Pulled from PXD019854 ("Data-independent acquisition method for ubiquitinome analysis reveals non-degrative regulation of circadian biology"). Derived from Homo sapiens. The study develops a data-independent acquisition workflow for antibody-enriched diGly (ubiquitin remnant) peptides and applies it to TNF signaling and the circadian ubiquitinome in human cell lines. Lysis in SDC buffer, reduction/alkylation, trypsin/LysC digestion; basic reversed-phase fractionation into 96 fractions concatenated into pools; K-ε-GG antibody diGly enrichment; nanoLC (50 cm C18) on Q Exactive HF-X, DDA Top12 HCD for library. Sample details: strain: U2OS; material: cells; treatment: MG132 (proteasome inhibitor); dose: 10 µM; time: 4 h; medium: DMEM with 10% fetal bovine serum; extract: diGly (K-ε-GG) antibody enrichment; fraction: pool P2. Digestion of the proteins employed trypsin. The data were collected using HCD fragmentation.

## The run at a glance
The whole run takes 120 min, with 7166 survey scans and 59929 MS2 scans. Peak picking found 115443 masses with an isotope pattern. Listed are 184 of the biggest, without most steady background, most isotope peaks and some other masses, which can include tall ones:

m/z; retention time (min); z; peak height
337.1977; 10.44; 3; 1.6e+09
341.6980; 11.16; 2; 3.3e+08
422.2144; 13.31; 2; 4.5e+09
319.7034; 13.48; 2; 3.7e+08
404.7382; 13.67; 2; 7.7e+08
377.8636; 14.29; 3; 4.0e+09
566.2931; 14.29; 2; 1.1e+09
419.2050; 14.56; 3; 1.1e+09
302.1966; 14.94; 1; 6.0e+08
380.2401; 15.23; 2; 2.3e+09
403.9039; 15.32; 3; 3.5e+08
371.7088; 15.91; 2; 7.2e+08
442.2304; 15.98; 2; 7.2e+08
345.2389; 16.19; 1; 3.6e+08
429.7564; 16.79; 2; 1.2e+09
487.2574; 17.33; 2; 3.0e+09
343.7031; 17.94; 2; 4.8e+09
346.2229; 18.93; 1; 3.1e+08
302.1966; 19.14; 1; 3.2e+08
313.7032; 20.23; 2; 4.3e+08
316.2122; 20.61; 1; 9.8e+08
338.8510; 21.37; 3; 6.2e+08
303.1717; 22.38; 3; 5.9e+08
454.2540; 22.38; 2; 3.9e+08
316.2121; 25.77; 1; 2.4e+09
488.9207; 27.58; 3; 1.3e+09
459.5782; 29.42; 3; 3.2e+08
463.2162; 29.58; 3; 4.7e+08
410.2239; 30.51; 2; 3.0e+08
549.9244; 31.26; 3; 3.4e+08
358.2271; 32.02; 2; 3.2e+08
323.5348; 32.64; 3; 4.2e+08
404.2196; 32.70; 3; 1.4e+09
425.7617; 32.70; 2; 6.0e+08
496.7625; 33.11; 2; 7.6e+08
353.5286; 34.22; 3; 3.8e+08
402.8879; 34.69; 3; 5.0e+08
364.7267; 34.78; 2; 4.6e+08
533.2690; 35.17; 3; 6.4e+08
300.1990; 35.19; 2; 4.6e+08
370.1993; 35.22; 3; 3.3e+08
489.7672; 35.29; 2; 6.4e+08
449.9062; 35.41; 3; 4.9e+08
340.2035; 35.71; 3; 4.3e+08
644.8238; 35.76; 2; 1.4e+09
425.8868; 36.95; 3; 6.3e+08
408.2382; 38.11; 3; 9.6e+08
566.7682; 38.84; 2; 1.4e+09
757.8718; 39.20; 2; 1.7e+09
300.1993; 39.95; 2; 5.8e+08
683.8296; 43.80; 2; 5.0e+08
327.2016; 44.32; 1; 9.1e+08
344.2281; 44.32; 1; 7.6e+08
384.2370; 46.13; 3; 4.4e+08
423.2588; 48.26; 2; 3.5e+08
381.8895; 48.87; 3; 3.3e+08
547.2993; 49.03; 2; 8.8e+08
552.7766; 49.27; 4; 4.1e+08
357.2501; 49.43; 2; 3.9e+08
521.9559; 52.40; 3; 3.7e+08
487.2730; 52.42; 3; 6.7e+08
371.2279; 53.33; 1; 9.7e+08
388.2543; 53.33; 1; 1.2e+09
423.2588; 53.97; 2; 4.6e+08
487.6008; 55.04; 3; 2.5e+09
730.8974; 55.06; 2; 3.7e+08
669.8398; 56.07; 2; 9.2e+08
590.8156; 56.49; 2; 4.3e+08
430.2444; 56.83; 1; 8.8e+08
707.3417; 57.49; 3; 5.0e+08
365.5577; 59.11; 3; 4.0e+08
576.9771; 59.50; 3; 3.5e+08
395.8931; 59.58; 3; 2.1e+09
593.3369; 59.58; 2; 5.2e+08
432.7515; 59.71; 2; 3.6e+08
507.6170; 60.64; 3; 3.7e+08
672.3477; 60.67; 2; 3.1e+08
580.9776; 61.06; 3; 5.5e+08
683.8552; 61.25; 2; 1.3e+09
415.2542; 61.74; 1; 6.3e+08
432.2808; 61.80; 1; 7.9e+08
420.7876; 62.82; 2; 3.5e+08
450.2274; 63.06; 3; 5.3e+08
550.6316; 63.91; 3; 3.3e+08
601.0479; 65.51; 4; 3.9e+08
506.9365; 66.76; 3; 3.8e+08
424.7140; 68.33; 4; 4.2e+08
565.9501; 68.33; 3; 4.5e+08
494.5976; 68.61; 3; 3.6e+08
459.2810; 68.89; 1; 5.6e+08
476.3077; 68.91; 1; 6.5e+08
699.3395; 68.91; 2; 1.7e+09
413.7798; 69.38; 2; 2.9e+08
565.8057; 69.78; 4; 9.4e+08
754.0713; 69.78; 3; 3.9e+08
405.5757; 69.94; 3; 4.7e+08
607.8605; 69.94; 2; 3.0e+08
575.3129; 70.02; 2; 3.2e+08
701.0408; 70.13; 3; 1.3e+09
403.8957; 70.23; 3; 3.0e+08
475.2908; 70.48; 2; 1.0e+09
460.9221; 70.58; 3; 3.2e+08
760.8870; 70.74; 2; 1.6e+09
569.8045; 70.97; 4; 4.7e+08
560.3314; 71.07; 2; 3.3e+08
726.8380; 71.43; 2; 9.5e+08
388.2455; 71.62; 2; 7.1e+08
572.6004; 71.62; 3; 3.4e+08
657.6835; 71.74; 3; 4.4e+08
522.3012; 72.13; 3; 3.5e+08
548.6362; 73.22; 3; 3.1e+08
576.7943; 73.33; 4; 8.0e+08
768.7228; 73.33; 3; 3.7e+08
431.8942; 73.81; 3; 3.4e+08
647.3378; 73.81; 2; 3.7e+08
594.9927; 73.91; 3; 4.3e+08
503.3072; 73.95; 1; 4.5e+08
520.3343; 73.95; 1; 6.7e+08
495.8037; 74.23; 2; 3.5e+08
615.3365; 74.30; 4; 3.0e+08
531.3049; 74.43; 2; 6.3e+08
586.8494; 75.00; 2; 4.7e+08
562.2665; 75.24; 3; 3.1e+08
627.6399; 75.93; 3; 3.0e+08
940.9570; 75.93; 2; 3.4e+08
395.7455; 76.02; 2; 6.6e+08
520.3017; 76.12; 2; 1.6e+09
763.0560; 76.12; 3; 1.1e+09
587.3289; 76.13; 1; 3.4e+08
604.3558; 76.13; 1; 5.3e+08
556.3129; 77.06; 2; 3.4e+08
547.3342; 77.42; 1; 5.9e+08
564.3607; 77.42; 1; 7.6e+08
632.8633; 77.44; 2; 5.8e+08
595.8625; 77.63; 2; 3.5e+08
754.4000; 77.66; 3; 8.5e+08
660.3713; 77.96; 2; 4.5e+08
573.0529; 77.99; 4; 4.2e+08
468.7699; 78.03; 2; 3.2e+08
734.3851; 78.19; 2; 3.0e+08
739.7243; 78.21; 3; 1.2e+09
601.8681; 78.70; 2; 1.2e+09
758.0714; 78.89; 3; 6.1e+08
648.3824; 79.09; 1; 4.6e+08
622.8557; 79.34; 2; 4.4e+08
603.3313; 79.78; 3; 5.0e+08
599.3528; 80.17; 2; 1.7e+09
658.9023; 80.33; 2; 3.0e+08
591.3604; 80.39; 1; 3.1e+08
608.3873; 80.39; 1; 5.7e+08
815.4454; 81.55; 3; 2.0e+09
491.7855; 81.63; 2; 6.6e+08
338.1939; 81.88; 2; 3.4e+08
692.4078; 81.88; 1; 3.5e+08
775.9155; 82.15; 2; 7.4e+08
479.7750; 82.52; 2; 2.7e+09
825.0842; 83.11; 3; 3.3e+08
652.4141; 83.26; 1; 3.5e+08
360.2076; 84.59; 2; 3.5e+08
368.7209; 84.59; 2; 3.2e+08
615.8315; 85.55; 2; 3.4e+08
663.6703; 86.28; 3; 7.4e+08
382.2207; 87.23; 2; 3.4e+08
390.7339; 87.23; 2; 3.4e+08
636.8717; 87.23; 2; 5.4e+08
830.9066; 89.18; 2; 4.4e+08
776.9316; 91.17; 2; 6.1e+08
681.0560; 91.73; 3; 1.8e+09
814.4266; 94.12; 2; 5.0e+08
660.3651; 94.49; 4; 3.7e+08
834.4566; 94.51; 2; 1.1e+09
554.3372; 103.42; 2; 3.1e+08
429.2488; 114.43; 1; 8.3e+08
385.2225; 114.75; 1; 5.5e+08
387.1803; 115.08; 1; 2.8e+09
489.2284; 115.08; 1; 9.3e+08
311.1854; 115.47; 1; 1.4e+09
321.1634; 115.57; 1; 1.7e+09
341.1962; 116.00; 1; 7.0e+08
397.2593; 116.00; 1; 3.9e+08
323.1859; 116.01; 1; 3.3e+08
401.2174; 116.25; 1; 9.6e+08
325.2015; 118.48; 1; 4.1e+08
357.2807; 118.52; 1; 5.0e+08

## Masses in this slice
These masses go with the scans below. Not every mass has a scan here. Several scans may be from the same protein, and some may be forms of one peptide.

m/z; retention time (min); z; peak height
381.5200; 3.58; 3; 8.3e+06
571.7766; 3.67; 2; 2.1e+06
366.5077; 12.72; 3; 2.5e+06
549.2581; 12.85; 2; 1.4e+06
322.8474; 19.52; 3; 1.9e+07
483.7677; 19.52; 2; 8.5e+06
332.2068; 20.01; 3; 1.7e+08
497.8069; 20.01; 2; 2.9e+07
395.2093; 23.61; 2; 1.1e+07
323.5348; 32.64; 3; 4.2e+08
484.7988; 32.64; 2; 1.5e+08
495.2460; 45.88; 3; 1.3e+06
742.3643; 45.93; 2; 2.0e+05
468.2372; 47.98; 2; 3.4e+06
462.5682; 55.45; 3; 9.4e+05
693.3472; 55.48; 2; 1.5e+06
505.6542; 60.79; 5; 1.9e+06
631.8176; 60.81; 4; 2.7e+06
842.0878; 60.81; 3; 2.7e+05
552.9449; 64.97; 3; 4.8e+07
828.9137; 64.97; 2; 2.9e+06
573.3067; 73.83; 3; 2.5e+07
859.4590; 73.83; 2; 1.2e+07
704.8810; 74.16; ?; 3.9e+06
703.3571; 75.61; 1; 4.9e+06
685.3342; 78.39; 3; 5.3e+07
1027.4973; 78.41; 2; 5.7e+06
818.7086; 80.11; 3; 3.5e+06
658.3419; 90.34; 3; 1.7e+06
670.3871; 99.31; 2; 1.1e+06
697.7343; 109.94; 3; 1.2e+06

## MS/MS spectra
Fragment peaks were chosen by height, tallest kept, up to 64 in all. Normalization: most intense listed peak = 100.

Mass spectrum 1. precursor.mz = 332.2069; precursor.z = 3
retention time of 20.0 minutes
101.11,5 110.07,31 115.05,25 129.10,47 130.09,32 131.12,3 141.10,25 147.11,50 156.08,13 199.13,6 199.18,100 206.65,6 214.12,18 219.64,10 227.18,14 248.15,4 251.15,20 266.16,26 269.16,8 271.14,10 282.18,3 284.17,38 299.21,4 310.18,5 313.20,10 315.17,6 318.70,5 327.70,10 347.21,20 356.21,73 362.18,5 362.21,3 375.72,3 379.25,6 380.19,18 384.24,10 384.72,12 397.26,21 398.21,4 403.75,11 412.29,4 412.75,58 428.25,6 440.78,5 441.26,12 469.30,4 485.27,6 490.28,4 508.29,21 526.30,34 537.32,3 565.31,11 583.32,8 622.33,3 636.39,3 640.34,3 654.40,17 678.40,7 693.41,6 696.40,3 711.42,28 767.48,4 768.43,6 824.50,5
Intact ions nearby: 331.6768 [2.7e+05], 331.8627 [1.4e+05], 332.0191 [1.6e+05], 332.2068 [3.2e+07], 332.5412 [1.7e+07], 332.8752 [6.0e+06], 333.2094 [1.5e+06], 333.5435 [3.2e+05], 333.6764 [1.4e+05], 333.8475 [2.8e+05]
Interpreted peaks: 101.11 is imm(K), 110.07 is imm(H), 129.10 is y1-H2O, 130.09 is y1-NH3, 147.11 is y1, 199.13 is y3++, 199.18 is a2, 227.18 is b2, 266.16 is y2-H2O, 284.17 is y2, 362.18 is internal-ELH-H2O, 375.72 is y5-H2O++, 379.25 is y3-H2O, 380.19 is internal-ELH, 384.72 is y5++, 397.26 is y3, 441.26 is y6++, 485.27 is internal-LK[+114.0429]E, 508.29 is y4-H2O, 526.30 is y4, 622.33 is internal-K[+114.0429]ELH, 768.43 is y5
Likeliest peptide: LLK[+114.0429]ELHK [confident, 98%]
Protein: DNA-dependent protein kinase catalytic subunit (PRKDC, P78527)

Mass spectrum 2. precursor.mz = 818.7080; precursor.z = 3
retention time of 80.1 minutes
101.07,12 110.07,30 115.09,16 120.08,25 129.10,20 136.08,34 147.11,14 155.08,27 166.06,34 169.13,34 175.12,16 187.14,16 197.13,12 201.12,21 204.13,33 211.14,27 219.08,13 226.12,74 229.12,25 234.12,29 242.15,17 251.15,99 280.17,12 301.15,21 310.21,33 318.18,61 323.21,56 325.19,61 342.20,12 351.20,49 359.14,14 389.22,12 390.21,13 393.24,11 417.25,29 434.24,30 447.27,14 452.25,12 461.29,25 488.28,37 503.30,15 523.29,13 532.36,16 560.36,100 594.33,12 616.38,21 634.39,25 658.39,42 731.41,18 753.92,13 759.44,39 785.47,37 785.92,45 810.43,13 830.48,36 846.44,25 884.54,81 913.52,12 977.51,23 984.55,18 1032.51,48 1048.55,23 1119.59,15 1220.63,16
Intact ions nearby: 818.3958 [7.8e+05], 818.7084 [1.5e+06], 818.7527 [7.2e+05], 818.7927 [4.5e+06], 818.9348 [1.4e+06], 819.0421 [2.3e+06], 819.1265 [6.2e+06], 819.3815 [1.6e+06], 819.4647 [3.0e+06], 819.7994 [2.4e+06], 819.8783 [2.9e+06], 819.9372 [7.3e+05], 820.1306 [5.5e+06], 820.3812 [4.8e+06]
Interpreted peaks: 136.08 is imm(Y), 175.12 is y1, 390.21 is y3, 503.30 is y4, 616.38 is y5, 731.41 is y6, 846.44 is y7, 1032.51 is y8
Likeliest peptide: YPDAK[+114.0429]M[+15.9949]DPM[+15.9949]NIWDDIITNR [probable, 90%]
Protein: DNA-dependent protein kinase catalytic subunit (PRKDC, P78527)
Likely also present: IHPLVPQVPGPVTAAM[+15.9949]ATGLAVNGK, 3+, precursor 818.79. Ions: 147.11 is y1, 204.13 is y2, 251.15 is b2, 318.18 is y3, 417.25 is y4, 461.29 is b4, 488.28 is y5, 560.36 is b5, 658.39 is y7, 759.44 is y8, 785.47 is b7, 830.48 is y9, 884.54 is b8, 977.51 is y10, 1048.55 is y11, 1119.59 is y12, 1220.63 is y13

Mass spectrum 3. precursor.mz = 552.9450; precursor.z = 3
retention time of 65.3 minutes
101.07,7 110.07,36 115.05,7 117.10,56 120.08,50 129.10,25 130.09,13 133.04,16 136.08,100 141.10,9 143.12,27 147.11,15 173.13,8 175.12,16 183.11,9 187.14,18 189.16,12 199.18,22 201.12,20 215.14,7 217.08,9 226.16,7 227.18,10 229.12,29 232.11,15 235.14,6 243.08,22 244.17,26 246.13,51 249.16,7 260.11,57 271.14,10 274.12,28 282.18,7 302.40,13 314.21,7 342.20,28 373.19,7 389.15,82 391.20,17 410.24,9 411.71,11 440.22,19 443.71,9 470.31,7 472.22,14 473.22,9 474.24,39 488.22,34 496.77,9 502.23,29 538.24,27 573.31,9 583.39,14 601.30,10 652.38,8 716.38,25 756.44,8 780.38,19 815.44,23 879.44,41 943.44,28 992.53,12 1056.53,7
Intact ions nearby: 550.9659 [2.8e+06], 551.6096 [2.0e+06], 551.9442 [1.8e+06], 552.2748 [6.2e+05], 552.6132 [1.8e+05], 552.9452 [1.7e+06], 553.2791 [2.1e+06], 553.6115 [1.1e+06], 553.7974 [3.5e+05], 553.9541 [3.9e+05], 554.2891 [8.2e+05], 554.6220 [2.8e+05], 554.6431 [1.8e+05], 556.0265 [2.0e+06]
Interpreted peaks: 129.10 is y1-H2O, 130.09 is y1-NH3, 133.04 is imm(C(cam)), 136.08 is imm(Y), 147.11 is y1, 226.16 is y2-H2O, 232.11 is a2, 244.17 is y2, 260.11 is b2, 342.20 is internal-LDI, 373.19 is b3, 389.15 is internal-C[+57.0215]LD, 391.20 is y3, 440.22 is y6-CH4SO++, 472.22 is y6++, 474.24 is y4-CH4SO, 488.22 is b4, 502.23 is internal-C[+57.0215]LDI, 538.24 is y4, 573.31 is a5, 601.30 is b5, 716.38 is y5-CH4SO, 780.38 is y5, 879.44 is y6-CH4SO, 943.44 is y6, 992.53 is y7-CH4SO, 1056.53 is y7
Likeliest peptide: VC[+57.0215]LDIIYK[+114.0429]M[+15.9949]M[+15.9949]PK [confident, 99%]
Protein: DNA-dependent protein kinase catalytic subunit (PRKDC, P78527)

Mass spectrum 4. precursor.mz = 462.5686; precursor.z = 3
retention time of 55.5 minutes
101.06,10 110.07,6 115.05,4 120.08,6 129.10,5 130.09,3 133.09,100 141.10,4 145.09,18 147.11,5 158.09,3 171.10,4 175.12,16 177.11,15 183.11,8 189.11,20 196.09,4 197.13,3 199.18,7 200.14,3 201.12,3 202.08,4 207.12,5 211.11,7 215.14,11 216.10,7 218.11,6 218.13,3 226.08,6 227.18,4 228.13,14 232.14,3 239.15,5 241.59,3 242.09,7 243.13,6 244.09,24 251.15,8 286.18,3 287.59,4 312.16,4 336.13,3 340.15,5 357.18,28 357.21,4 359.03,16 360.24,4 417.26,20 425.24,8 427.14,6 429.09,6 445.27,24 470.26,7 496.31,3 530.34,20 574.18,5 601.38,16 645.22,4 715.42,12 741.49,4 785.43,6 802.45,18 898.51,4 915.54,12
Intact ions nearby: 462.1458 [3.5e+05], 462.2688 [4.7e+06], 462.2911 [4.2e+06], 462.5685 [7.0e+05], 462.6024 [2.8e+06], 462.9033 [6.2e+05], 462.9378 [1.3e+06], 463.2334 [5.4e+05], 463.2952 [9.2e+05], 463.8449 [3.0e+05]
Interpreted peaks: 110.07 is imm(H), 129.10 is y1-H2O, 130.09 is y1-NH3, 147.11 is y1, 287.59 is b4++, 427.14 is b3, 574.18 is b4, 645.22 is b5, 741.49 is y7
Likeliest peptide: HEC[+57.0215]M[+15.9949]APLTALVK [probable, 90%]
Protein: DNA-dependent protein kinase catalytic subunit (PRKDC, P78527)

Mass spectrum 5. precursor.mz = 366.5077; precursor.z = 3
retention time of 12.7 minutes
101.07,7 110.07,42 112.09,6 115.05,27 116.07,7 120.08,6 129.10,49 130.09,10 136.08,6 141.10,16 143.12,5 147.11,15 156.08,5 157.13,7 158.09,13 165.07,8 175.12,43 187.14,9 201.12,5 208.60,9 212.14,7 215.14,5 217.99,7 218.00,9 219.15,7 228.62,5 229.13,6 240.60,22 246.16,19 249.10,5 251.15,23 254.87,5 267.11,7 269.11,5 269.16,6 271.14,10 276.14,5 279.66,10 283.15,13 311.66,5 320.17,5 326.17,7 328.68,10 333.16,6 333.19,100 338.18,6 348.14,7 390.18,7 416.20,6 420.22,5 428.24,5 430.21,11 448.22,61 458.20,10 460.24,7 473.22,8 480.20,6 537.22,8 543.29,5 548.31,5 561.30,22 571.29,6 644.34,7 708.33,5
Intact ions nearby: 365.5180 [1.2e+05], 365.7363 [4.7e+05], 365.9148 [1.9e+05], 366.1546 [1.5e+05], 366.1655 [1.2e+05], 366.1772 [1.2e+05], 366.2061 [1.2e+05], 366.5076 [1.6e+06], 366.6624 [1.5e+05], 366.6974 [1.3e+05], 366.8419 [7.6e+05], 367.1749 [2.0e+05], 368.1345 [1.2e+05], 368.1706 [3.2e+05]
Interpreted peaks: 112.09 is imm(R-NH3), 158.09 is y1-NH3, 175.12 is y1, 229.13 is y2-NH3, 246.16 is y2, 269.11 is b3++, 333.19 is y3, 390.18 is b2, 430.21 is y4-H2O, 448.22 is y4, 473.22 is b3-CH4SO, 537.22 is b3, 543.29 is y5-H2O, 561.30 is y5, 644.34 is y6-CH4SO, 708.33 is y6
Likeliest peptide: M[+15.9949]K[+114.0429]M[+15.9949]IDSAR [confident, 99%]
Protein: DNA-dependent protein kinase catalytic subunit (PRKDC, P78527)

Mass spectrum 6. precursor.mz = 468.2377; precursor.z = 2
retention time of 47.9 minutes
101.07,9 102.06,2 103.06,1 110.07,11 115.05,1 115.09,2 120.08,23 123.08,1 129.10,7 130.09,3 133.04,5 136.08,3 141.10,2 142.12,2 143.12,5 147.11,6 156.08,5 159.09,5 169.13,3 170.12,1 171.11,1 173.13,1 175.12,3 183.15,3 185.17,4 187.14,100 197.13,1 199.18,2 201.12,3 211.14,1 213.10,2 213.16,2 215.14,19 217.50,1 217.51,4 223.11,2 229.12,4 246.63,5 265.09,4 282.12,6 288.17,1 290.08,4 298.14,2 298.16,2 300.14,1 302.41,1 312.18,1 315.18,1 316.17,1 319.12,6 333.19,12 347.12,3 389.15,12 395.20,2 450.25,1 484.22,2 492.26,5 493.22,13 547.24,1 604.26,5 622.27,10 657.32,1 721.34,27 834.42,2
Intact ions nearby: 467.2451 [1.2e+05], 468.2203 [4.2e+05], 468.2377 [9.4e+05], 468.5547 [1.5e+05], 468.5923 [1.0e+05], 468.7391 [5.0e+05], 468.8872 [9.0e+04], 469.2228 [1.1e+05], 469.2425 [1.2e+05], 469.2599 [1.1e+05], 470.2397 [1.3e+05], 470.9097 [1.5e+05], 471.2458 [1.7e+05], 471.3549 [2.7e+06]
Interpreted peaks: 102.06 is imm(E), 129.10 is y1-H2O, 130.09 is y1-NH3, 133.04 is imm(C(cam)), 147.11 is y1, 159.09 is imm(W), 185.17 is internal-LV-CO, 187.14 is a2, 197.13 is b2-H2O, 201.12 is internal-VE-CO, 213.16 is internal-LV, 215.14 is b2, 229.12 is internal-VE, 290.08 is internal-EC[+57.0215], 315.18 is y2-H2O, 316.17 is y2-NH3, 319.12 is internal-C[+57.0215]W-CO, 333.19 is y2, 347.12 is internal-C[+57.0215]W, 389.15 is internal-VEC[+57.0215], 493.22 is y3, 604.26 is y4-H2O, 622.27 is y4, 721.34 is y5, 834.42 is y6
Likeliest peptide: TLVEC[+57.0215]WK [confident, 99%]
Protein: DNA-dependent protein kinase catalytic subunit (PRKDC, P78527)

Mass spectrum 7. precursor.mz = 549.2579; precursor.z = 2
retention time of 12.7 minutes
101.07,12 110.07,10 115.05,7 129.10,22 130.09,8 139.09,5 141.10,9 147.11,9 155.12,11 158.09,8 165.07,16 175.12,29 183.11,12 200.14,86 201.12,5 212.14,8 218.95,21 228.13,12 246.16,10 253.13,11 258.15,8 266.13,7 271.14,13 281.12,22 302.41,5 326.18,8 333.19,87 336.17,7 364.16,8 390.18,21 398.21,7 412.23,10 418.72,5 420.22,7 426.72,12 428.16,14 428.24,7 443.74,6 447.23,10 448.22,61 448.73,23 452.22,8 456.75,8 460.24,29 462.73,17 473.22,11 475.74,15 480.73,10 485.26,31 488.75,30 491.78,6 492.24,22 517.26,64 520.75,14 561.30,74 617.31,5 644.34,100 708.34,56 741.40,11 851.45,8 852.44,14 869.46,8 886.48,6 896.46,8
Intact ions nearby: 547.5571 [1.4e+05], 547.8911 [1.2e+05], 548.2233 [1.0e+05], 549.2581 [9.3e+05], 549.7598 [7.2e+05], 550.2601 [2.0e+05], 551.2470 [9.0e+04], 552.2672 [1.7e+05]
The same neutral mass as scan 5, in a different charge state and at about the same time. The peaks in common include scan 5's b2, y1, y2, y3, y4, y5 and y6.
Interpreted peaks: 158.09 is y1-NH3, 175.12 is y1, 246.16 is y2, 326.18 is b2-CH4SO, 333.19 is y3, 390.18 is b2, 443.74 is y7-CH4SO++, 448.22 is y4, 473.22 is b3-CH4SO, 475.74 is y7++, 517.26 is parent-CH4SO++, 561.30 is y5, 644.34 is y6-CH4SO, 708.34 is y6, 886.48 is y7-CH4SO
Likeliest peptide: M[+15.9949]K[+114.0429]M[+15.9949]IDSAR [confident, 99%]
Protein: DNA-dependent protein kinase catalytic subunit (PRKDC, P78527)

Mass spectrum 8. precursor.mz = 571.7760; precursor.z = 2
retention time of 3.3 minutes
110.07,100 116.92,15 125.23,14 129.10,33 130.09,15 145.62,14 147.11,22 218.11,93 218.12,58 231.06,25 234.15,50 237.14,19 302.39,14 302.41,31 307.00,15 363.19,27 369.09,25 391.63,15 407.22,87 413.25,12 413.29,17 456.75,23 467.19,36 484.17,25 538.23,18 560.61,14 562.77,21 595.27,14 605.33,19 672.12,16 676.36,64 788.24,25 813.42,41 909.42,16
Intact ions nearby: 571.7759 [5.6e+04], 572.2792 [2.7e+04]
Interpreted peaks: 110.07 is imm(H), 129.10 is y1-H2O, 130.09 is y1-NH3, 147.11 is y1, 231.06 is b2, 234.15 is y2, 237.14 is internal-VH, 363.19 is y3, 407.22 is y6++, 456.75 is y7++, 467.19 is b4, 538.23 is b5, 562.77 is parent-H2O++, 605.33 is y4, 676.36 is y5, 813.42 is y6
Likeliest peptide: DDVHAK[+114.0429]ESK [confident, 99%]
Protein: DNA-dependent protein kinase catalytic subunit (PRKDC, P78527)

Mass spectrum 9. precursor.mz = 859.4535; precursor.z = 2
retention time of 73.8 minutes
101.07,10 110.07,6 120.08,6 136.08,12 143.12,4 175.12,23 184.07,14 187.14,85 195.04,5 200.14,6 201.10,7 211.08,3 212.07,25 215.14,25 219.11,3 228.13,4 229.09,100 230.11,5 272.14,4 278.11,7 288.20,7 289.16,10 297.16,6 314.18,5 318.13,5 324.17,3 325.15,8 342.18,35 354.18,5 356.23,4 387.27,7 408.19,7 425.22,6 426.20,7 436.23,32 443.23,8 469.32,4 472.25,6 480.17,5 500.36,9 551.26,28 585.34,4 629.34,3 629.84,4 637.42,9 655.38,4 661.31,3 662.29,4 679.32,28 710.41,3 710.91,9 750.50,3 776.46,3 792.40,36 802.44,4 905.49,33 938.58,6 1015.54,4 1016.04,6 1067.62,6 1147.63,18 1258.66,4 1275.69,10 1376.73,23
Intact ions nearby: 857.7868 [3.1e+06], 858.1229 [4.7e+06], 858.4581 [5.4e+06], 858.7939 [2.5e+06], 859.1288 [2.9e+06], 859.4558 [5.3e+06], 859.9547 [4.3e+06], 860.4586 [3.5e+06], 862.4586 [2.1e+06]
Interpreted peaks: 101.07 is imm(Q), 120.08 is imm(F), 175.12 is y1, 187.14 is internal-IT-CO, 200.14 is internal-NI-CO, 201.10 is a2, 211.08 is b2-H2O, 212.07 is b2-NH3, 215.14 is internal-IT, 228.13 is internal-NI, 229.09 is b2, 230.11 is internal-TQ, 272.14 is y2-NH3, 289.16 is y2, 314.18 is a3, 324.17 is b3-H2O, 325.15 is b3-NH3, 342.18 is b3, 356.23 is internal-K[+114.0429]L, 425.22 is b4-H2O, 426.20 is b4-NH3, 436.23 is y3, 443.23 is b4, 469.32 is internal-K[+114.0429]LL, 472.25 is internal-TQK[+114.0429], 551.26 is y4, 585.34 is internal-ITQK[+114.0429], 629.34 is y9-H2O++, 629.84 is y9-NH3++, 661.31 is y5-H2O, 662.29 is y5-NH3, 679.32 is y5, 792.40 is y6, 802.44 is y12++, 905.49 is y7, 1147.63 is y8, 1258.66 is y9-NH3, 1275.69 is y9, 1376.73 is y10
Likeliest peptide: NNITQK[+114.0429]LLQDFNR [confident, 99%]
Protein: DNA-dependent protein kinase catalytic subunit (PRKDC, P78527)

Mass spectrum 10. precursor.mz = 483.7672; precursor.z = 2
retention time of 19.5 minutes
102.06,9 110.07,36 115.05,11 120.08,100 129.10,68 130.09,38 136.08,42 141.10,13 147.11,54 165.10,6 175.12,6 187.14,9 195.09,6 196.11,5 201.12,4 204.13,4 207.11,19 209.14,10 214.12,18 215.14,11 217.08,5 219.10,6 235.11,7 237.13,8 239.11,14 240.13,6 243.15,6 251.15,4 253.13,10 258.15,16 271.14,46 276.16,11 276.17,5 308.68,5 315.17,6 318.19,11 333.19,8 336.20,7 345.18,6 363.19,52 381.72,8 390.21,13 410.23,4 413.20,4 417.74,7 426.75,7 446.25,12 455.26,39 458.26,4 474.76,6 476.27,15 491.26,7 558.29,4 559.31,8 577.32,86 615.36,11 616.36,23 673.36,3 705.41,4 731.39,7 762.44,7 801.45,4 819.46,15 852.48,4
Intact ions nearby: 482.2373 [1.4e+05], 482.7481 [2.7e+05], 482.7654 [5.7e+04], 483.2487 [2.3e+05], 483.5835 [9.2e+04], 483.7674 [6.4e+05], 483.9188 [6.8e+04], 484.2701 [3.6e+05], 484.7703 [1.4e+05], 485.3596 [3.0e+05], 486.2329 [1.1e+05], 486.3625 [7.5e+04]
Interpreted peaks: 102.06 is imm(E), 120.08 is imm(F), 129.10 is y1-H2O, 130.09 is y1-NH3, 147.11 is y1, 187.14 is internal-TL-CO, 201.12 is internal-LS, 215.14 is internal-TL, 217.08 is internal-SE, 258.15 is y2-H2O, 276.16 is y2, 345.18 is y3-H2O, 363.19 is y3, 390.21 is b2, 410.23 is y6++, 458.26 is y4-H2O, 474.76 is parent-H2O++, 476.27 is y4, 491.26 is b3, 559.31 is y5-H2O, 577.32 is y5, 673.36 is b5-H2O, 801.45 is y6-H2O, 819.46 is y6
Likeliest peptide: FK[+114.0429]TLSEK [confident, 99%]
Protein: DNA-dependent protein kinase catalytic subunit (PRKDC, P78527)

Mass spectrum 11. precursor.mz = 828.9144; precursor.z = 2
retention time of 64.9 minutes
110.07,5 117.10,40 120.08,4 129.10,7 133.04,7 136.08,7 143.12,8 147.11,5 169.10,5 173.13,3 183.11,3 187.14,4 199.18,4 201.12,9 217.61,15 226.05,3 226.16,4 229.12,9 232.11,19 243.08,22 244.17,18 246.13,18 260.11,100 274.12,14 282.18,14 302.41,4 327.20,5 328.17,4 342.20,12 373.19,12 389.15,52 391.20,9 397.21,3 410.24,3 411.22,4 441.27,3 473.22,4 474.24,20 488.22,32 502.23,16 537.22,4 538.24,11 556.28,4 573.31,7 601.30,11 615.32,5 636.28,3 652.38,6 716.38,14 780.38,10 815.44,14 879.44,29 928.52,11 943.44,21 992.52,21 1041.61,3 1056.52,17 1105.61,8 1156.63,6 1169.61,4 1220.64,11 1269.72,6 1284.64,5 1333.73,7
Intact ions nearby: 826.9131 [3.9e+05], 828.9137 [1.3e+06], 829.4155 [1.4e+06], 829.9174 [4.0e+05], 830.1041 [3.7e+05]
Same neutral mass as scan 3, at another charge and at about the same time. Shared peaks include scan 3's b5, y1, y2, y3, y4, y5, y6 and y7.
Interpreted peaks: 129.10 is y1-H2O, 133.04 is imm(C(cam)), 136.08 is imm(Y), 147.11 is y1, 226.16 is y2-H2O, 232.11 is a2, 244.17 is y2, 260.11 is b2, 327.20 is y3-CH4SO, 342.20 is internal-LDI, 373.19 is b3, 389.15 is internal-C[+57.0215]LD, 391.20 is y3, 474.24 is y4-CH4SO, 488.22 is b4, 502.23 is internal-C[+57.0215]LDI, 537.22 is internal-K[+114.0429]M[+15.9949]M[+15.9949], 538.24 is y4, 573.31 is a5, 601.30 is b5, 716.38 is y5-CH4SO, 780.38 is y5, 879.44 is y6-CH4SO, 943.44 is y6, 992.52 is y7-CH4SO, 1056.52 is y7, 1105.61 is y8-CH4SO, 1169.61 is y8, 1220.64 is y9-CH4SO, 1284.64 is y9, 1333.73 is y10-CH4SO
Likeliest peptide: VC[+57.0215]LDIIYK[+114.0429]M[+15.9949]M[+15.9949]PK [confident, 99%]
Protein: DNA-dependent protein kinase catalytic subunit (PRKDC, P78527)

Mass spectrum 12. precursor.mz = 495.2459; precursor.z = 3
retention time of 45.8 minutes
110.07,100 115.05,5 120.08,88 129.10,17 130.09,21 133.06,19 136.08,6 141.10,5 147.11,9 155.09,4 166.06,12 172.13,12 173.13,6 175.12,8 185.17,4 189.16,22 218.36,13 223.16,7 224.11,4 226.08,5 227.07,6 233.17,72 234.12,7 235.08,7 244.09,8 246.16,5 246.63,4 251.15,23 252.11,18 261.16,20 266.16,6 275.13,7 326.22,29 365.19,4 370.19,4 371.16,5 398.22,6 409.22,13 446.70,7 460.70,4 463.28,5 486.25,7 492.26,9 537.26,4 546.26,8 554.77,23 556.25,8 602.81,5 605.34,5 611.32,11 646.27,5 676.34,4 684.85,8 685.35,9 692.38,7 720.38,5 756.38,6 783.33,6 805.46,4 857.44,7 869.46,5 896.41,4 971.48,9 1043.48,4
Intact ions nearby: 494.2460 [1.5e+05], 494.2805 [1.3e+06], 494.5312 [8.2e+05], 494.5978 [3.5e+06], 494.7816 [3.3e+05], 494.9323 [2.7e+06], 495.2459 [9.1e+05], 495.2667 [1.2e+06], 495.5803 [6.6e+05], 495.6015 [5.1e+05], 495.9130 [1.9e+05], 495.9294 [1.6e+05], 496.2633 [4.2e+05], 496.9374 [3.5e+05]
Interpreted peaks: 136.08 is imm(Y), 175.12 is y1, 226.08 is b2-H2O, 227.07 is b2-NH3, 244.09 is b2, 246.16 is y2, 409.22 is y3, 492.26 is y4-CH4SO, 556.25 is y4, 605.34 is y5-CH4SO, 676.34 is y10-NH3++, 684.85 is y10++, 685.35 is y10++ M+1, 692.38 is y6-CH4SO, 756.38 is y6, 805.46 is y7-CH4SO, 869.46 is y7
Likeliest peptide: DQEK[+114.0429]LSLM[+15.9949]YAR [probable, 90%]
Protein: DNA-dependent protein kinase catalytic subunit (PRKDC, P78527)

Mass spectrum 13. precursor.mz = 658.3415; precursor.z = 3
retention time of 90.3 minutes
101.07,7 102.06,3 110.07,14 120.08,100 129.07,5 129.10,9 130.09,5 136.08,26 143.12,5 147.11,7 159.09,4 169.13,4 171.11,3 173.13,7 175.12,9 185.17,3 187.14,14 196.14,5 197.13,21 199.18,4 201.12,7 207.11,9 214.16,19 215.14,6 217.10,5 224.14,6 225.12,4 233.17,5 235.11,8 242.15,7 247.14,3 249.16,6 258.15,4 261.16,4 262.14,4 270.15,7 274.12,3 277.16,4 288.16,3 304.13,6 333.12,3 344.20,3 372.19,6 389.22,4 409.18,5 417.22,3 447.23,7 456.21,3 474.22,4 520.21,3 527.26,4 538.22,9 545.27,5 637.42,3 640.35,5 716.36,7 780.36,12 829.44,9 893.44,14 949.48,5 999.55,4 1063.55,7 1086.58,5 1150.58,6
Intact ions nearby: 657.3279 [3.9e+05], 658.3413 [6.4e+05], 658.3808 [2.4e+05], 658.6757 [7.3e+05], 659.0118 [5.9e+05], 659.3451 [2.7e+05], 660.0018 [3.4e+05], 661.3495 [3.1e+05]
Interpreted peaks: 101.07 is a1, 102.06 is imm(E), 120.08 is imm(F), 129.10 is y1-H2O, 130.09 is y1-NH3, 143.12 is internal-GI-CO, 147.11 is y1, 171.11 is internal-GI, 173.13 is internal-SL-CO, 201.12 is internal-SL, 207.11 is internal-FS-CO, 214.16 is a2, 217.10 is internal-FS-H2O, 224.14 is b2-H2O, 225.12 is b2-NH3, 233.17 is internal-LF-CO, 235.11 is internal-FS, 242.15 is b2, 258.15 is internal-SGI, 261.16 is internal-LF, 262.14 is y2, 270.15 is internal-SSL-H2O, 288.16 is internal-SSL, 372.19 is b3-NH3, 389.22 is b3, 409.18 is y3, 447.23 is y6++, 474.22 is y4-CH4SO, 520.21 is y4-H2O, 538.22 is y4, 545.27 is b5-H2O, 716.36 is y5-CH4SO, 780.36 is y5, 829.44 is y6-CH4SO, 893.44 is y6, 949.48 is b9-H2O, 999.55 is y8-CH4SO, 1063.55 is y8, 1086.58 is y9-CH4SO, 1150.58 is y9
Likeliest peptide: QLFSSLFSGILK[+114.0429]EM[+15.9949]DK [confident, 99%]
Protein: DNA-dependent protein kinase catalytic subunit (PRKDC, P78527)

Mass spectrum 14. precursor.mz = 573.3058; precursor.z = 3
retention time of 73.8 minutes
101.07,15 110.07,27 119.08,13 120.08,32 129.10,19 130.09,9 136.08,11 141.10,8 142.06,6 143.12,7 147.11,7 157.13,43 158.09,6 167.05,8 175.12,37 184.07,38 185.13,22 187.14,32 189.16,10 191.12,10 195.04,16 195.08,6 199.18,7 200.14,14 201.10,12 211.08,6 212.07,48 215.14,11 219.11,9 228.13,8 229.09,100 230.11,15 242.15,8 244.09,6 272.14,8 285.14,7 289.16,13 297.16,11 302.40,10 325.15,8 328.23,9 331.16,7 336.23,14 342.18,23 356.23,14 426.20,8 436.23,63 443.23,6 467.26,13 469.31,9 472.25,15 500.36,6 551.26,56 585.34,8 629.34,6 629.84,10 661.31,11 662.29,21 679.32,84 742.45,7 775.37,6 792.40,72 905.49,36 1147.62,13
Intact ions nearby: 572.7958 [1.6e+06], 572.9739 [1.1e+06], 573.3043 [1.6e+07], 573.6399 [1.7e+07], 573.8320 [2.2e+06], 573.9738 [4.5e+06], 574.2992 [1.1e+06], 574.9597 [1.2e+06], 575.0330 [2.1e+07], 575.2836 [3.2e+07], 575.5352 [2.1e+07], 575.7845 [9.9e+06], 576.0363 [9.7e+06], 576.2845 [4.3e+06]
Same neutral mass as scan 9, in a different charge state and at about the same time. Shared peaks include that scan's y1, y2, y3, y4, y5, y6, y7 and y8.
Interpreted peaks: 101.07 is imm(Q), 120.08 is imm(F), 158.09 is y1-NH3, 175.12 is y1, 187.14 is internal-IT-CO, 200.14 is internal-NI-CO, 201.10 is a2, 211.08 is b2-H2O, 212.07 is b2-NH3, 215.14 is internal-IT, 228.13 is internal-NI, 229.09 is b2, 230.11 is internal-TQ, 242.15 is internal-LQ, 244.09 is internal-QD, 272.14 is y2-NH3, 289.16 is y2, 325.15 is b3-NH3, 328.23 is internal-K[+114.0429]L-CO, 331.16 is y5-H2O++, 342.18 is b3, 356.23 is internal-K[+114.0429]L, 426.20 is b4-NH3, 436.23 is y3, 443.23 is b4, 469.31 is internal-K[+114.0429]LL, 472.25 is internal-TQK[+114.0429], 551.26 is y4, 585.34 is internal-ITQK[+114.0429], 629.34 is y9-H2O++, 661.31 is y5-H2O, 662.29 is y5-NH3, 679.32 is y5, 775.37 is y6-NH3, 792.40 is y6, 905.49 is y7, 1147.62 is y8
Likeliest peptide: NNITQK[+114.0429]LLQDFNR [confident, 99%]
Protein: DNA-dependent protein kinase catalytic subunit (PRKDC, P78527)

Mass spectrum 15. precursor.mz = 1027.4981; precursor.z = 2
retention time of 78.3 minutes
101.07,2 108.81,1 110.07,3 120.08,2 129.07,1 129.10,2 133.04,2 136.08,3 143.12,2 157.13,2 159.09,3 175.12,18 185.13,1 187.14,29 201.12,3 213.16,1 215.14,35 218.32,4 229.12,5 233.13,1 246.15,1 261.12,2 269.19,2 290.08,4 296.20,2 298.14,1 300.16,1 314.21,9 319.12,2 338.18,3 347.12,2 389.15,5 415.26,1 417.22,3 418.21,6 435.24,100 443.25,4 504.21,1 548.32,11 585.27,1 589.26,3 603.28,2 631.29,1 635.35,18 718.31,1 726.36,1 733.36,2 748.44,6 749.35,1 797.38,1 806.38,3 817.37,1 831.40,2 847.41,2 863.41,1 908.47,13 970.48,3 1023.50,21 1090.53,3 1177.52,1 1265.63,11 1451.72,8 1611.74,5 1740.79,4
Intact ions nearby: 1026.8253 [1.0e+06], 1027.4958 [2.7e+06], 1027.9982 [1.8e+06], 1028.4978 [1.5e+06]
Against scan 6, this peptide measures about 1118.52 Da heavier. Shared peaks include scan 6's b2. Moved by the same mass: scan 6's y1 to 1265.63 (y9 here), y2 to 1451.72 (y10 here), y3 to 1611.74 (y11 here), y4 to 1740.79 (y12 here).
Interpreted peaks: 133.04 is imm(C(cam)), 136.08 is imm(Y), 159.09 is imm(W), 175.12 is y1, 187.14 is a2, 201.12 is internal-LS, 213.16 is internal-LV, 215.14 is b2, 229.12 is internal-VE, 233.13 is internal-PY-CO, 261.12 is internal-PY, 290.08 is internal-EC[+57.0215], 296.20 is b3-H2O, 314.21 is b3, 319.12 is internal-C[+57.0215]W-CO, 338.18 is y2, 347.12 is internal-C[+57.0215]W, 389.15 is internal-VEC[+57.0215], 415.26 is a4, 417.22 is y3-H2O, 418.21 is y3-NH3, 435.24 is y3, 443.25 is b4, 548.32 is y4, 585.27 is b5-H2O, 589.26 is internal-C[+57.0215]WK[+114.0429], 603.28 is b5, 631.29 is internal-K[+114.0429]DC[+57.0215]L, 635.35 is y5, 726.36 is y10++, 748.44 is y6, 797.38 is y11-H2O++, 806.38 is y11++, 908.47 is y7, 1023.50 is y8, 1265.63 is y9, 1451.72 is y10, 1611.74 is y11, 1740.79 is y12
Likeliest peptide: TLVEC[+57.0215]WK[+114.0429]DC[+57.0215]LSIPYR [confident, 99%]
Protein: DNA-dependent protein kinase catalytic subunit (PRKDC, P78527)

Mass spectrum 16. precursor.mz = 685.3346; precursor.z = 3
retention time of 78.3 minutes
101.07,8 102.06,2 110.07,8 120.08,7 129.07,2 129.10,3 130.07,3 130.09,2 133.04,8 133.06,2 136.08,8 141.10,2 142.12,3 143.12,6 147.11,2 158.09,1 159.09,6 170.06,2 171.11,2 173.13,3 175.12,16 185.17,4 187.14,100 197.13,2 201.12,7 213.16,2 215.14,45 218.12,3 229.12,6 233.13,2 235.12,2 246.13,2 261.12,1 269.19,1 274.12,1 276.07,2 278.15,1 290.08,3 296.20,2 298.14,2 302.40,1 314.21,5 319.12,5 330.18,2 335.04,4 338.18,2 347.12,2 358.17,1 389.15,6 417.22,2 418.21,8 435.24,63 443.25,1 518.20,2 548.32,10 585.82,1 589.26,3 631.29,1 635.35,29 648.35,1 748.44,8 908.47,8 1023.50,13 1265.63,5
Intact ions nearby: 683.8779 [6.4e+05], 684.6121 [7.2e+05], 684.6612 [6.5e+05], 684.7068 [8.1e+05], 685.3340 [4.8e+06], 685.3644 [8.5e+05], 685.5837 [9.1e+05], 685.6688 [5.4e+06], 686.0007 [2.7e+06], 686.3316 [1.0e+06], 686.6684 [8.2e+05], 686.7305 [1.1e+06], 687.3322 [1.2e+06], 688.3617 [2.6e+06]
Same neutral mass as scan 15, in a different charge state and at about the same time. Recurring here: scan 15's y2, y3, y4, y5, y6, y7, y8 and y9.
Interpreted peaks: 102.06 is imm(E), 133.04 is imm(C(cam)), 136.08 is imm(Y), 158.09 is y1-NH3, 159.09 is imm(W), 173.13 is internal-LS-CO, 175.12 is y1, 185.17 is internal-LV-CO, 187.14 is a2, 197.13 is b2-H2O, 201.12 is internal-LS, 213.16 is internal-LV, 215.14 is b2, 218.12 is y3++, 229.12 is internal-VE, 233.13 is internal-PY-CO, 246.13 is internal-C[+57.0215]L-CO, 261.12 is internal-PY, 274.12 is internal-C[+57.0215]L, 276.07 is internal-DC[+57.0215], 290.08 is internal-EC[+57.0215], 296.20 is b3-H2O, 314.21 is b3, 319.12 is internal-C[+57.0215]W-CO, 338.18 is y2, 347.12 is internal-C[+57.0215]W, 358.17 is internal-K[+114.0429]D, 389.15 is internal-VEC[+57.0215], 417.22 is y3-H2O, 418.21 is y3-NH3, 435.24 is y3, 443.25 is b4, 518.20 is internal-K[+114.0429]DC[+57.0215], 548.32 is y4, 589.26 is internal-C[+57.0215]WK[+114.0429], 631.29 is internal-K[+114.0429]DC[+57.0215]L, 635.35 is y5, 748.44 is y6, 908.47 is y7, 1023.50 is y8, 1265.63 is y9
Likeliest peptide: TLVEC[+57.0215]WK[+114.0429]DC[+57.0215]LSIPYR [confident, 99%]
Protein: DNA-dependent protein kinase catalytic subunit (PRKDC, P78527)

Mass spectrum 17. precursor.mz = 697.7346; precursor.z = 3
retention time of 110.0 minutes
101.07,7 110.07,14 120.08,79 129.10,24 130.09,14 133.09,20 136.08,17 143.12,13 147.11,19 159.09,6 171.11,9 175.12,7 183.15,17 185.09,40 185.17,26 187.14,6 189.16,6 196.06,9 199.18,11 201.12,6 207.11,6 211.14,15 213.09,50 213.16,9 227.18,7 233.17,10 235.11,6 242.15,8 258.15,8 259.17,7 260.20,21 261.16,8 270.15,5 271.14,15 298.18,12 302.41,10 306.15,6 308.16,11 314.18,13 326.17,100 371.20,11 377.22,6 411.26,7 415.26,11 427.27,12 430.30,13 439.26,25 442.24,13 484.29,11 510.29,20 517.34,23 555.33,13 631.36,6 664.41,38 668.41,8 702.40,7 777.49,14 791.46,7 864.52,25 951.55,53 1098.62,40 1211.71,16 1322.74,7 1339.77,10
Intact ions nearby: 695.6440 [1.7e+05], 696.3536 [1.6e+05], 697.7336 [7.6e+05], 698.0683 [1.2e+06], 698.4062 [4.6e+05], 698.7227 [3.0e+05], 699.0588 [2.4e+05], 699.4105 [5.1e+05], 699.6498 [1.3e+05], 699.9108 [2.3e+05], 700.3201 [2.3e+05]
Interpreted peaks: 101.07 is imm(Q), 120.08 is imm(F), 129.10 is y1-H2O, 130.09 is y1-NH3, 143.12 is internal-GI-CO, 147.11 is y1, 171.11 is internal-GI, 183.15 is internal-PI-CO, 185.09 is a2, 187.14 is y3++, 199.18 is internal-II-CO, 201.12 is internal-SL, 207.11 is internal-FS-CO, 211.14 is internal-PI, 213.09 is b2, 227.18 is internal-II, 233.17 is internal-LF-CO, 235.11 is internal-FS, 242.15 is internal-QL, 258.15 is internal-SGI, 259.17 is y5++, 260.20 is y2, 261.16 is internal-LF, 298.18 is a3, 308.16 is b3-H2O, 314.18 is internal-AK[+114.0429], 326.17 is b3, 371.20 is internal-K[+114.0429]Q, 411.26 is a4, 427.27 is internal-IAK[+114.0429], 430.30 is y4, 439.26 is b4, 442.24 is internal-AK[+114.0429]Q, 484.29 is internal-K[+114.0429]QL, 510.29 is b5, 517.34 is y5, 555.33 is internal-IAK[+114.0429]Q, 631.36 is internal-K[+114.0429]QLF, 664.41 is y6, 777.49 is y7, 791.46 is y13++, 864.52 is y8, 951.55 is y9, 1098.62 is y10, 1211.71 is y11, 1322.74 is y12-NH3, 1339.77 is y12
Likeliest peptide: DPIIAK[+114.0429]QLFSSLFSGILK [confident, 99%]
Protein: DNA-dependent protein kinase catalytic subunit (PRKDC, P78527)

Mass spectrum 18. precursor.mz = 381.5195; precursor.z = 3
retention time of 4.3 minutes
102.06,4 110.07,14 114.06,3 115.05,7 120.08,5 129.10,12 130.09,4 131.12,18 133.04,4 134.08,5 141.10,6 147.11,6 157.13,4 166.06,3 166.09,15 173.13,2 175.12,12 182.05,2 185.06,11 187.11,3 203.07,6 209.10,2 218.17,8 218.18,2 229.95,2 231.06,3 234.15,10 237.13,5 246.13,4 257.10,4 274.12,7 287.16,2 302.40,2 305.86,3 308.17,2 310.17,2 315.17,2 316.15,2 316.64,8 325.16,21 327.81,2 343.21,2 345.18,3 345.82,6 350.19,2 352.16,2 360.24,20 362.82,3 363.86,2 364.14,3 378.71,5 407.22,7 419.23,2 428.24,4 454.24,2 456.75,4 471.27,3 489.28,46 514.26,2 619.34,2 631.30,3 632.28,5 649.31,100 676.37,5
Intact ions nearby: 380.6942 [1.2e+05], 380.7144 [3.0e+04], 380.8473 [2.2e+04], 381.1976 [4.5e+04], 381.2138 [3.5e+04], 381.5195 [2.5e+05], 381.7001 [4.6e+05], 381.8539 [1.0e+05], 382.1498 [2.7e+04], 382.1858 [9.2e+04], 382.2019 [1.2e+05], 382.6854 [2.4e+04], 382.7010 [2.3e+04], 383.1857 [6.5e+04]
Same neutral mass as scan 8, in a different charge state. The peaks in common include that scan's b2, y1, y2, y5, y6++ and y7++.
Interpreted peaks: 102.06 is imm(E), 110.07 is imm(H), 129.10 is y1-H2O, 130.09 is y1-NH3, 147.11 is y1, 203.07 is a2, 231.06 is b2, 234.15 is y2, 345.18 is y3-H2O, 407.22 is y6++, 456.75 is y7++, 514.26 is y8++, 676.37 is y5
Likeliest peptide: DDVHAK[+114.0429]ESK [probable, 90%]
Protein: DNA-dependent protein kinase catalytic subunit (PRKDC, P78527)

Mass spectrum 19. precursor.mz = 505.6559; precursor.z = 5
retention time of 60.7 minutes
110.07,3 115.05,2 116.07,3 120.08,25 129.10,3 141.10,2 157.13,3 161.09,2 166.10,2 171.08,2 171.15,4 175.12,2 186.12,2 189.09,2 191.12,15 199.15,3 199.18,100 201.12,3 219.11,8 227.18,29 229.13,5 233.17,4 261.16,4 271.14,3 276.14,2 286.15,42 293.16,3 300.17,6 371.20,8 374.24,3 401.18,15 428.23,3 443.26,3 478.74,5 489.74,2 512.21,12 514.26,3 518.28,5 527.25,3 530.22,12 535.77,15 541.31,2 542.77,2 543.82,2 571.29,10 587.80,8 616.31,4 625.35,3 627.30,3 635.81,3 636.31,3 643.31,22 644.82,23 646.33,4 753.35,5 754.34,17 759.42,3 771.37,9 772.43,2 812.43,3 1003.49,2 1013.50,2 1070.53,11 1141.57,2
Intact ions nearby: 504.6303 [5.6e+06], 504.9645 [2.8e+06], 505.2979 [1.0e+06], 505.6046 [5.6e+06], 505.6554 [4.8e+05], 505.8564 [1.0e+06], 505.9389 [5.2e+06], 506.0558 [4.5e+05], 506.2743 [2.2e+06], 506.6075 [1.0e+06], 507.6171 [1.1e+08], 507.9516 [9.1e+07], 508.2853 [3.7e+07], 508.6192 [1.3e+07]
Interpreted peaks: 110.07 is imm(H), 120.08 is imm(F), 161.09 is a2, 171.08 is b2-H2O, 175.12 is y1, 189.09 is b2, 443.26 is y6++, 527.25 is b10++, 625.35 is y4, 772.43 is y5
Likeliest peptide: STDPLVDHTSPSSDSLLFAHK[+114.0429]R [likely, 80%]
Protein: DNA-dependent protein kinase catalytic subunit (PRKDC, P78527), if the peptide is right

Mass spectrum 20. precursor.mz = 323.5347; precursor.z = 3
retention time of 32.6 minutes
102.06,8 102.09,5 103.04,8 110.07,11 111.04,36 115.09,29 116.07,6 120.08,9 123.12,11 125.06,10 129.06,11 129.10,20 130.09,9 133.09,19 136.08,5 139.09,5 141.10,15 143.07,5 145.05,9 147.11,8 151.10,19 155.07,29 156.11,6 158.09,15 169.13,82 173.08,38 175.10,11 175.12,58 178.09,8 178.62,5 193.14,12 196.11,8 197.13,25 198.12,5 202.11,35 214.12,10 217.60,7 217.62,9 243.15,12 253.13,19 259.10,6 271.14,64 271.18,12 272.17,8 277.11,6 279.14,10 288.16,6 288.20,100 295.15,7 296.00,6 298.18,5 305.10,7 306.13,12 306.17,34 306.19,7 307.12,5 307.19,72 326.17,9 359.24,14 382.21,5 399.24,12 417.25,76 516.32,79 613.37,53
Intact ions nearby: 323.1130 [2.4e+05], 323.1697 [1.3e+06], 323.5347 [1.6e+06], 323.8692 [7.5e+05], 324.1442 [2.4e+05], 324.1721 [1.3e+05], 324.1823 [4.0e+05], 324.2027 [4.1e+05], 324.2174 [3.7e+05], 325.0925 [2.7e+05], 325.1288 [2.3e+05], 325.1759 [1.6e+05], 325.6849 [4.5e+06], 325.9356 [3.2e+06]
Interpreted peaks: 102.06 is imm(E), 158.09 is y1-NH3, 175.12 is y1, 178.62 is b2++, 271.18 is y2-NH3, 288.20 is y2, 298.18 is y5-H2O++, 307.19 is y5++, 326.17 is internal-PVE, 399.24 is y3-H2O, 417.25 is y3, 516.32 is y4, 613.37 is y5
Likeliest peptide: LK[+114.0429]PVELR [confident, 99%]
Protein: DNA-dependent protein kinase catalytic subunit (PRKDC, P78527) (or a close relative)

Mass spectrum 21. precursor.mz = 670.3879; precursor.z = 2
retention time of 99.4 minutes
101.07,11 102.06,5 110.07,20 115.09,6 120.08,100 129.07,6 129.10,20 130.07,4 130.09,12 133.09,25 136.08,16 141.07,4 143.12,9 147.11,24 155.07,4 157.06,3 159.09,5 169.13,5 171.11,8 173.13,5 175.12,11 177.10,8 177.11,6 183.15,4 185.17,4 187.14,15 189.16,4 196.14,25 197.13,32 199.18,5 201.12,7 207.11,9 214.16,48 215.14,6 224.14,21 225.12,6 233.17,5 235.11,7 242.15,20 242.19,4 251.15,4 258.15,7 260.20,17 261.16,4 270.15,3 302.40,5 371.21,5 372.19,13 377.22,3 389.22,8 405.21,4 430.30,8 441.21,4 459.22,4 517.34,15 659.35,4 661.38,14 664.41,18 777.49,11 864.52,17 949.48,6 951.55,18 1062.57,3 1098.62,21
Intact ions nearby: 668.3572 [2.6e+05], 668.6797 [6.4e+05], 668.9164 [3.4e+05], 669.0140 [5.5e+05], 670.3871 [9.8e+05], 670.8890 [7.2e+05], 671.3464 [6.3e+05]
Compared with scan 17, this peptide measures about 751.42 Da lighter. The peaks in common include scan 17's y2, y4, y5, y6, y7, y8, y9 and y10.
Interpreted peaks: 101.07 is a1, 120.08 is imm(F), 129.10 is y1-H2O, 130.09 is y1-NH3, 143.12 is internal-GI-CO, 147.11 is y1, 171.11 is internal-GI, 173.13 is internal-SL-CO, 201.12 is internal-SL, 207.11 is internal-FS-CO, 214.16 is a2, 224.14 is b2-H2O, 225.12 is b2-NH3, 233.17 is internal-LF-CO, 235.11 is internal-FS, 242.15 is b2, 242.19 is y2-H2O, 258.15 is internal-SGI, 260.20 is y2, 261.16 is internal-LF, 371.21 is b3-H2O, 372.19 is b3-NH3, 389.22 is b3, 405.21 is internal-LFSG, 430.30 is y4, 459.22 is b4-NH3, 517.34 is y5, 661.38 is parent-H2O++, 664.41 is y6, 777.49 is y7, 864.52 is y8, 949.48 is b9-H2O, 951.55 is y9, 1062.57 is b10-H2O, 1098.62 is y10
Likeliest peptide: QLFSSLFSGILK [confident, 99%]
Protein: DNA-dependent protein kinase catalytic subunit (PRKDC, P78527)

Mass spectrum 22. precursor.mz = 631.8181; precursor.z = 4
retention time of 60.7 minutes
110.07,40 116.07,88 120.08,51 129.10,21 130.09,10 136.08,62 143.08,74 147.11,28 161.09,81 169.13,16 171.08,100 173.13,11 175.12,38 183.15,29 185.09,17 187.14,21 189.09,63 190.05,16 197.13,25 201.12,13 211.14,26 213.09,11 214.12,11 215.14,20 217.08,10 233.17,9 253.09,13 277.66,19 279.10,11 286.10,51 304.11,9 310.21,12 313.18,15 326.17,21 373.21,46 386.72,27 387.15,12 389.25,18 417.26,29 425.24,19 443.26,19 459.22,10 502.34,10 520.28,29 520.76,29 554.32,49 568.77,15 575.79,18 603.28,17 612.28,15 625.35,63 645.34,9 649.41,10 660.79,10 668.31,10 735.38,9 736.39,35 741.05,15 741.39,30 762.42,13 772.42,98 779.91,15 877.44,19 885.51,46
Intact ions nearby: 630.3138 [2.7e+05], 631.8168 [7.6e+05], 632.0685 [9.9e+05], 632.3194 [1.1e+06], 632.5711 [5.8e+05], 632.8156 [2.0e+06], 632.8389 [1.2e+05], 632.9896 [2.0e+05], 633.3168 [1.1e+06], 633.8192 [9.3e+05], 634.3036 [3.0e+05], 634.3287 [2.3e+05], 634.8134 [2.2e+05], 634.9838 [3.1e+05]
Interpreted peaks: 110.07 is imm(H), 120.08 is imm(F), 161.09 is a2, 171.08 is b2-H2O, 173.13 is internal-SL-CO, 175.12 is y1, 183.15 is internal-PL-CO, 185.09 is internal-SP, 189.09 is b2, 201.12 is internal-SL, 211.14 is internal-PL, 213.09 is internal-DP, 217.08 is internal-TD, 253.09 is internal-DH, 277.66 is y3++, 286.10 is b3-H2O, 304.11 is b3, 310.21 is internal-PLV, 313.18 is y4++, 326.17 is internal-DPL, 386.72 is y5++, 387.15 is internal-PSSD, 417.26 is y2, 425.24 is internal-DPLV, 443.26 is y6++, 520.28 is y13+++, 554.32 is y3, 625.35 is y4, 736.39 is y12++, 741.05 is y19+++, 741.39 is y19+++ M+1, 772.42 is y5, 779.91 is y13++, 885.51 is y6
Likeliest peptide: STDPLVDHTSPSSDSLLFAHK[+114.0429]R [probable, 90%]
Protein: DNA-dependent protein kinase catalytic subunit (PRKDC, P78527)

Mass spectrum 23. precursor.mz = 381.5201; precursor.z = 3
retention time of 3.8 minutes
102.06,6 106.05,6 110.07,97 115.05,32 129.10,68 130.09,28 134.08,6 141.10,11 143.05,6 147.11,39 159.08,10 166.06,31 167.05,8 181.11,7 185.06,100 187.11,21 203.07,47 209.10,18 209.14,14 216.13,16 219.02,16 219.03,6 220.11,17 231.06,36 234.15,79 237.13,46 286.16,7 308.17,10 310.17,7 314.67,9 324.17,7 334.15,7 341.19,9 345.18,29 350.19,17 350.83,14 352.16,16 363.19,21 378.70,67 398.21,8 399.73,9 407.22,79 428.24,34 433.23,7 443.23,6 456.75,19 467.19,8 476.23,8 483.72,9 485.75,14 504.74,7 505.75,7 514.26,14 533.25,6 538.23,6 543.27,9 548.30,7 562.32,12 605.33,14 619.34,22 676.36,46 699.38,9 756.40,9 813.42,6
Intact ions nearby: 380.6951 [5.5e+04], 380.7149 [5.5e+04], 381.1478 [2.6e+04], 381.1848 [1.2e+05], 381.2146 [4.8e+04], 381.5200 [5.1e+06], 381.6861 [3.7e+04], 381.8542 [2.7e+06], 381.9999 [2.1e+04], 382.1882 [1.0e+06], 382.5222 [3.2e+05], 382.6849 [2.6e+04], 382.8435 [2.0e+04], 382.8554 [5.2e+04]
Same neutral mass as scan 8, in a different charge state and at about the same time. Shared peaks include that scan's y1, y2, y3, y4, y5, y6, y6++ and y7++.
Interpreted peaks: 102.06 is imm(E), 110.07 is imm(H), 129.10 is y1-H2O, 130.09 is y1-NH3, 147.11 is y1, 181.11 is internal-HA-CO, 203.07 is a2, 209.10 is internal-HA, 209.14 is internal-VH-CO, 216.13 is y2-H2O, 231.06 is b2, 234.15 is y2, 237.13 is internal-VH, 308.17 is internal-VHA, 345.18 is y3-H2O, 352.16 is internal-DVH, 363.19 is y3, 398.21 is y6-H2O++, 407.22 is y6++, 443.23 is internal-AK[+114.0429]E, 456.75 is y7++, 467.19 is b4, 505.75 is y8-NH3++, 514.26 is y8++, 538.23 is b5, 605.33 is y4, 676.36 is y5, 813.42 is y6
Likeliest peptide: DDVHAK[+114.0429]ESK [confident, 99%]
Protein: DNA-dependent protein kinase catalytic subunit (PRKDC, P78527)

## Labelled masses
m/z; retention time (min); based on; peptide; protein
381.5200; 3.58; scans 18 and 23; DDVHAK[+114.0429]ESK; PRKDC
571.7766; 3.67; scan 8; DDVHAK[+114.0429]ESK; PRKDC
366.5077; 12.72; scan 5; M[+15.9949]K[+114.0429]M[+15.9949]IDSAR; PRKDC
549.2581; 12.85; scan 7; M[+15.9949]K[+114.0429]M[+15.9949]IDSAR; PRKDC
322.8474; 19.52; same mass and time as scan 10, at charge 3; FK[+114.0429]TLSEK; PRKDC
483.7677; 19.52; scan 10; FK[+114.0429]TLSEK; PRKDC
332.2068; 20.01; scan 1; LLK[+114.0429]ELHK; PRKDC
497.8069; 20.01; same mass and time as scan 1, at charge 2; LLK[+114.0429]ELHK; PRKDC
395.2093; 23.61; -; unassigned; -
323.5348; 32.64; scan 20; LK[+114.0429]PVELR; PRKDC (or a close relative)
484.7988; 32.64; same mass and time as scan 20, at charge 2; LK[+114.0429]PVELR; PRKDC (or a close relative)
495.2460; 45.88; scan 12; DQEK[+114.0429]LSLM[+15.9949]YAR; PRKDC
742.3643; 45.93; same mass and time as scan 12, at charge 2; DQEK[+114.0429]LSLM[+15.9949]YAR; PRKDC
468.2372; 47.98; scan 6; TLVEC[+57.0215]WK; PRKDC
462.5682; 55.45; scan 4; HEC[+57.0215]M[+15.9949]APLTALVK; PRKDC
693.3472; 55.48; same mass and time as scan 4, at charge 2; HEC[+57.0215]M[+15.9949]APLTALVK; PRKDC
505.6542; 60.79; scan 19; STDPLVDHTSPSSDSLLFAHK[+114.0429]R (uncertain); PRKDC, if the peptide is right
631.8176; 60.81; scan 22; STDPLVDHTSPSSDSLLFAHK[+114.0429]R; PRKDC
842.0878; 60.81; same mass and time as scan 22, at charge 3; STDPLVDHTSPSSDSLLFAHK[+114.0429]R; PRKDC
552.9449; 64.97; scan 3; VC[+57.0215]LDIIYK[+114.0429]M[+15.9949]M[+15.9949]PK; PRKDC
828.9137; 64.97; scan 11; VC[+57.0215]LDIIYK[+114.0429]M[+15.9949]M[+15.9949]PK; PRKDC
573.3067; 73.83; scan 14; NNITQK[+114.0429]LLQDFNR; PRKDC
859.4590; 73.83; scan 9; NNITQK[+114.0429]LLQDFNR; PRKDC
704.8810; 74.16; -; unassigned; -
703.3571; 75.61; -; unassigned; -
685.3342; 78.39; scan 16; TLVEC[+57.0215]WK[+114.0429]DC[+57.0215]LSIPYR; PRKDC
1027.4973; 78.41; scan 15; TLVEC[+57.0215]WK[+114.0429]DC[+57.0215]LSIPYR; PRKDC
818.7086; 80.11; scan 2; YPDAK[+114.0429]M[+15.9949]DPM[+15.9949]NIWDDIITNR; PRKDC
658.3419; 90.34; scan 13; QLFSSLFSGILK[+114.0429]EM[+15.9949]DK; PRKDC
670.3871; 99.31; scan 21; QLFSSLFSGILK; PRKDC
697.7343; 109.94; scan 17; DPIIAK[+114.0429]QLFSSLFSGILK; PRKDC

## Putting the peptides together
- Scans 1, 2, 3, 4, 5, 6, 7, 8, 9, 10, 11, 12, 13, 14, 15, 16, 17, 18, 20, 21, 22 and 23: 16 peptides of DNA-dependent protein kinase catalytic subunit (PRKDC, P78527). These scans cover residues 1887-1895, 2091-2102, 2240-2254, 2434-2452, 2663-2684, 2735-2745, 2801-2842, 3168-3186, 3240-3247 and 3258-3264 of its 4128 residues. 1 of the peptides could also come from a close relative. Scan 19 may belong here too.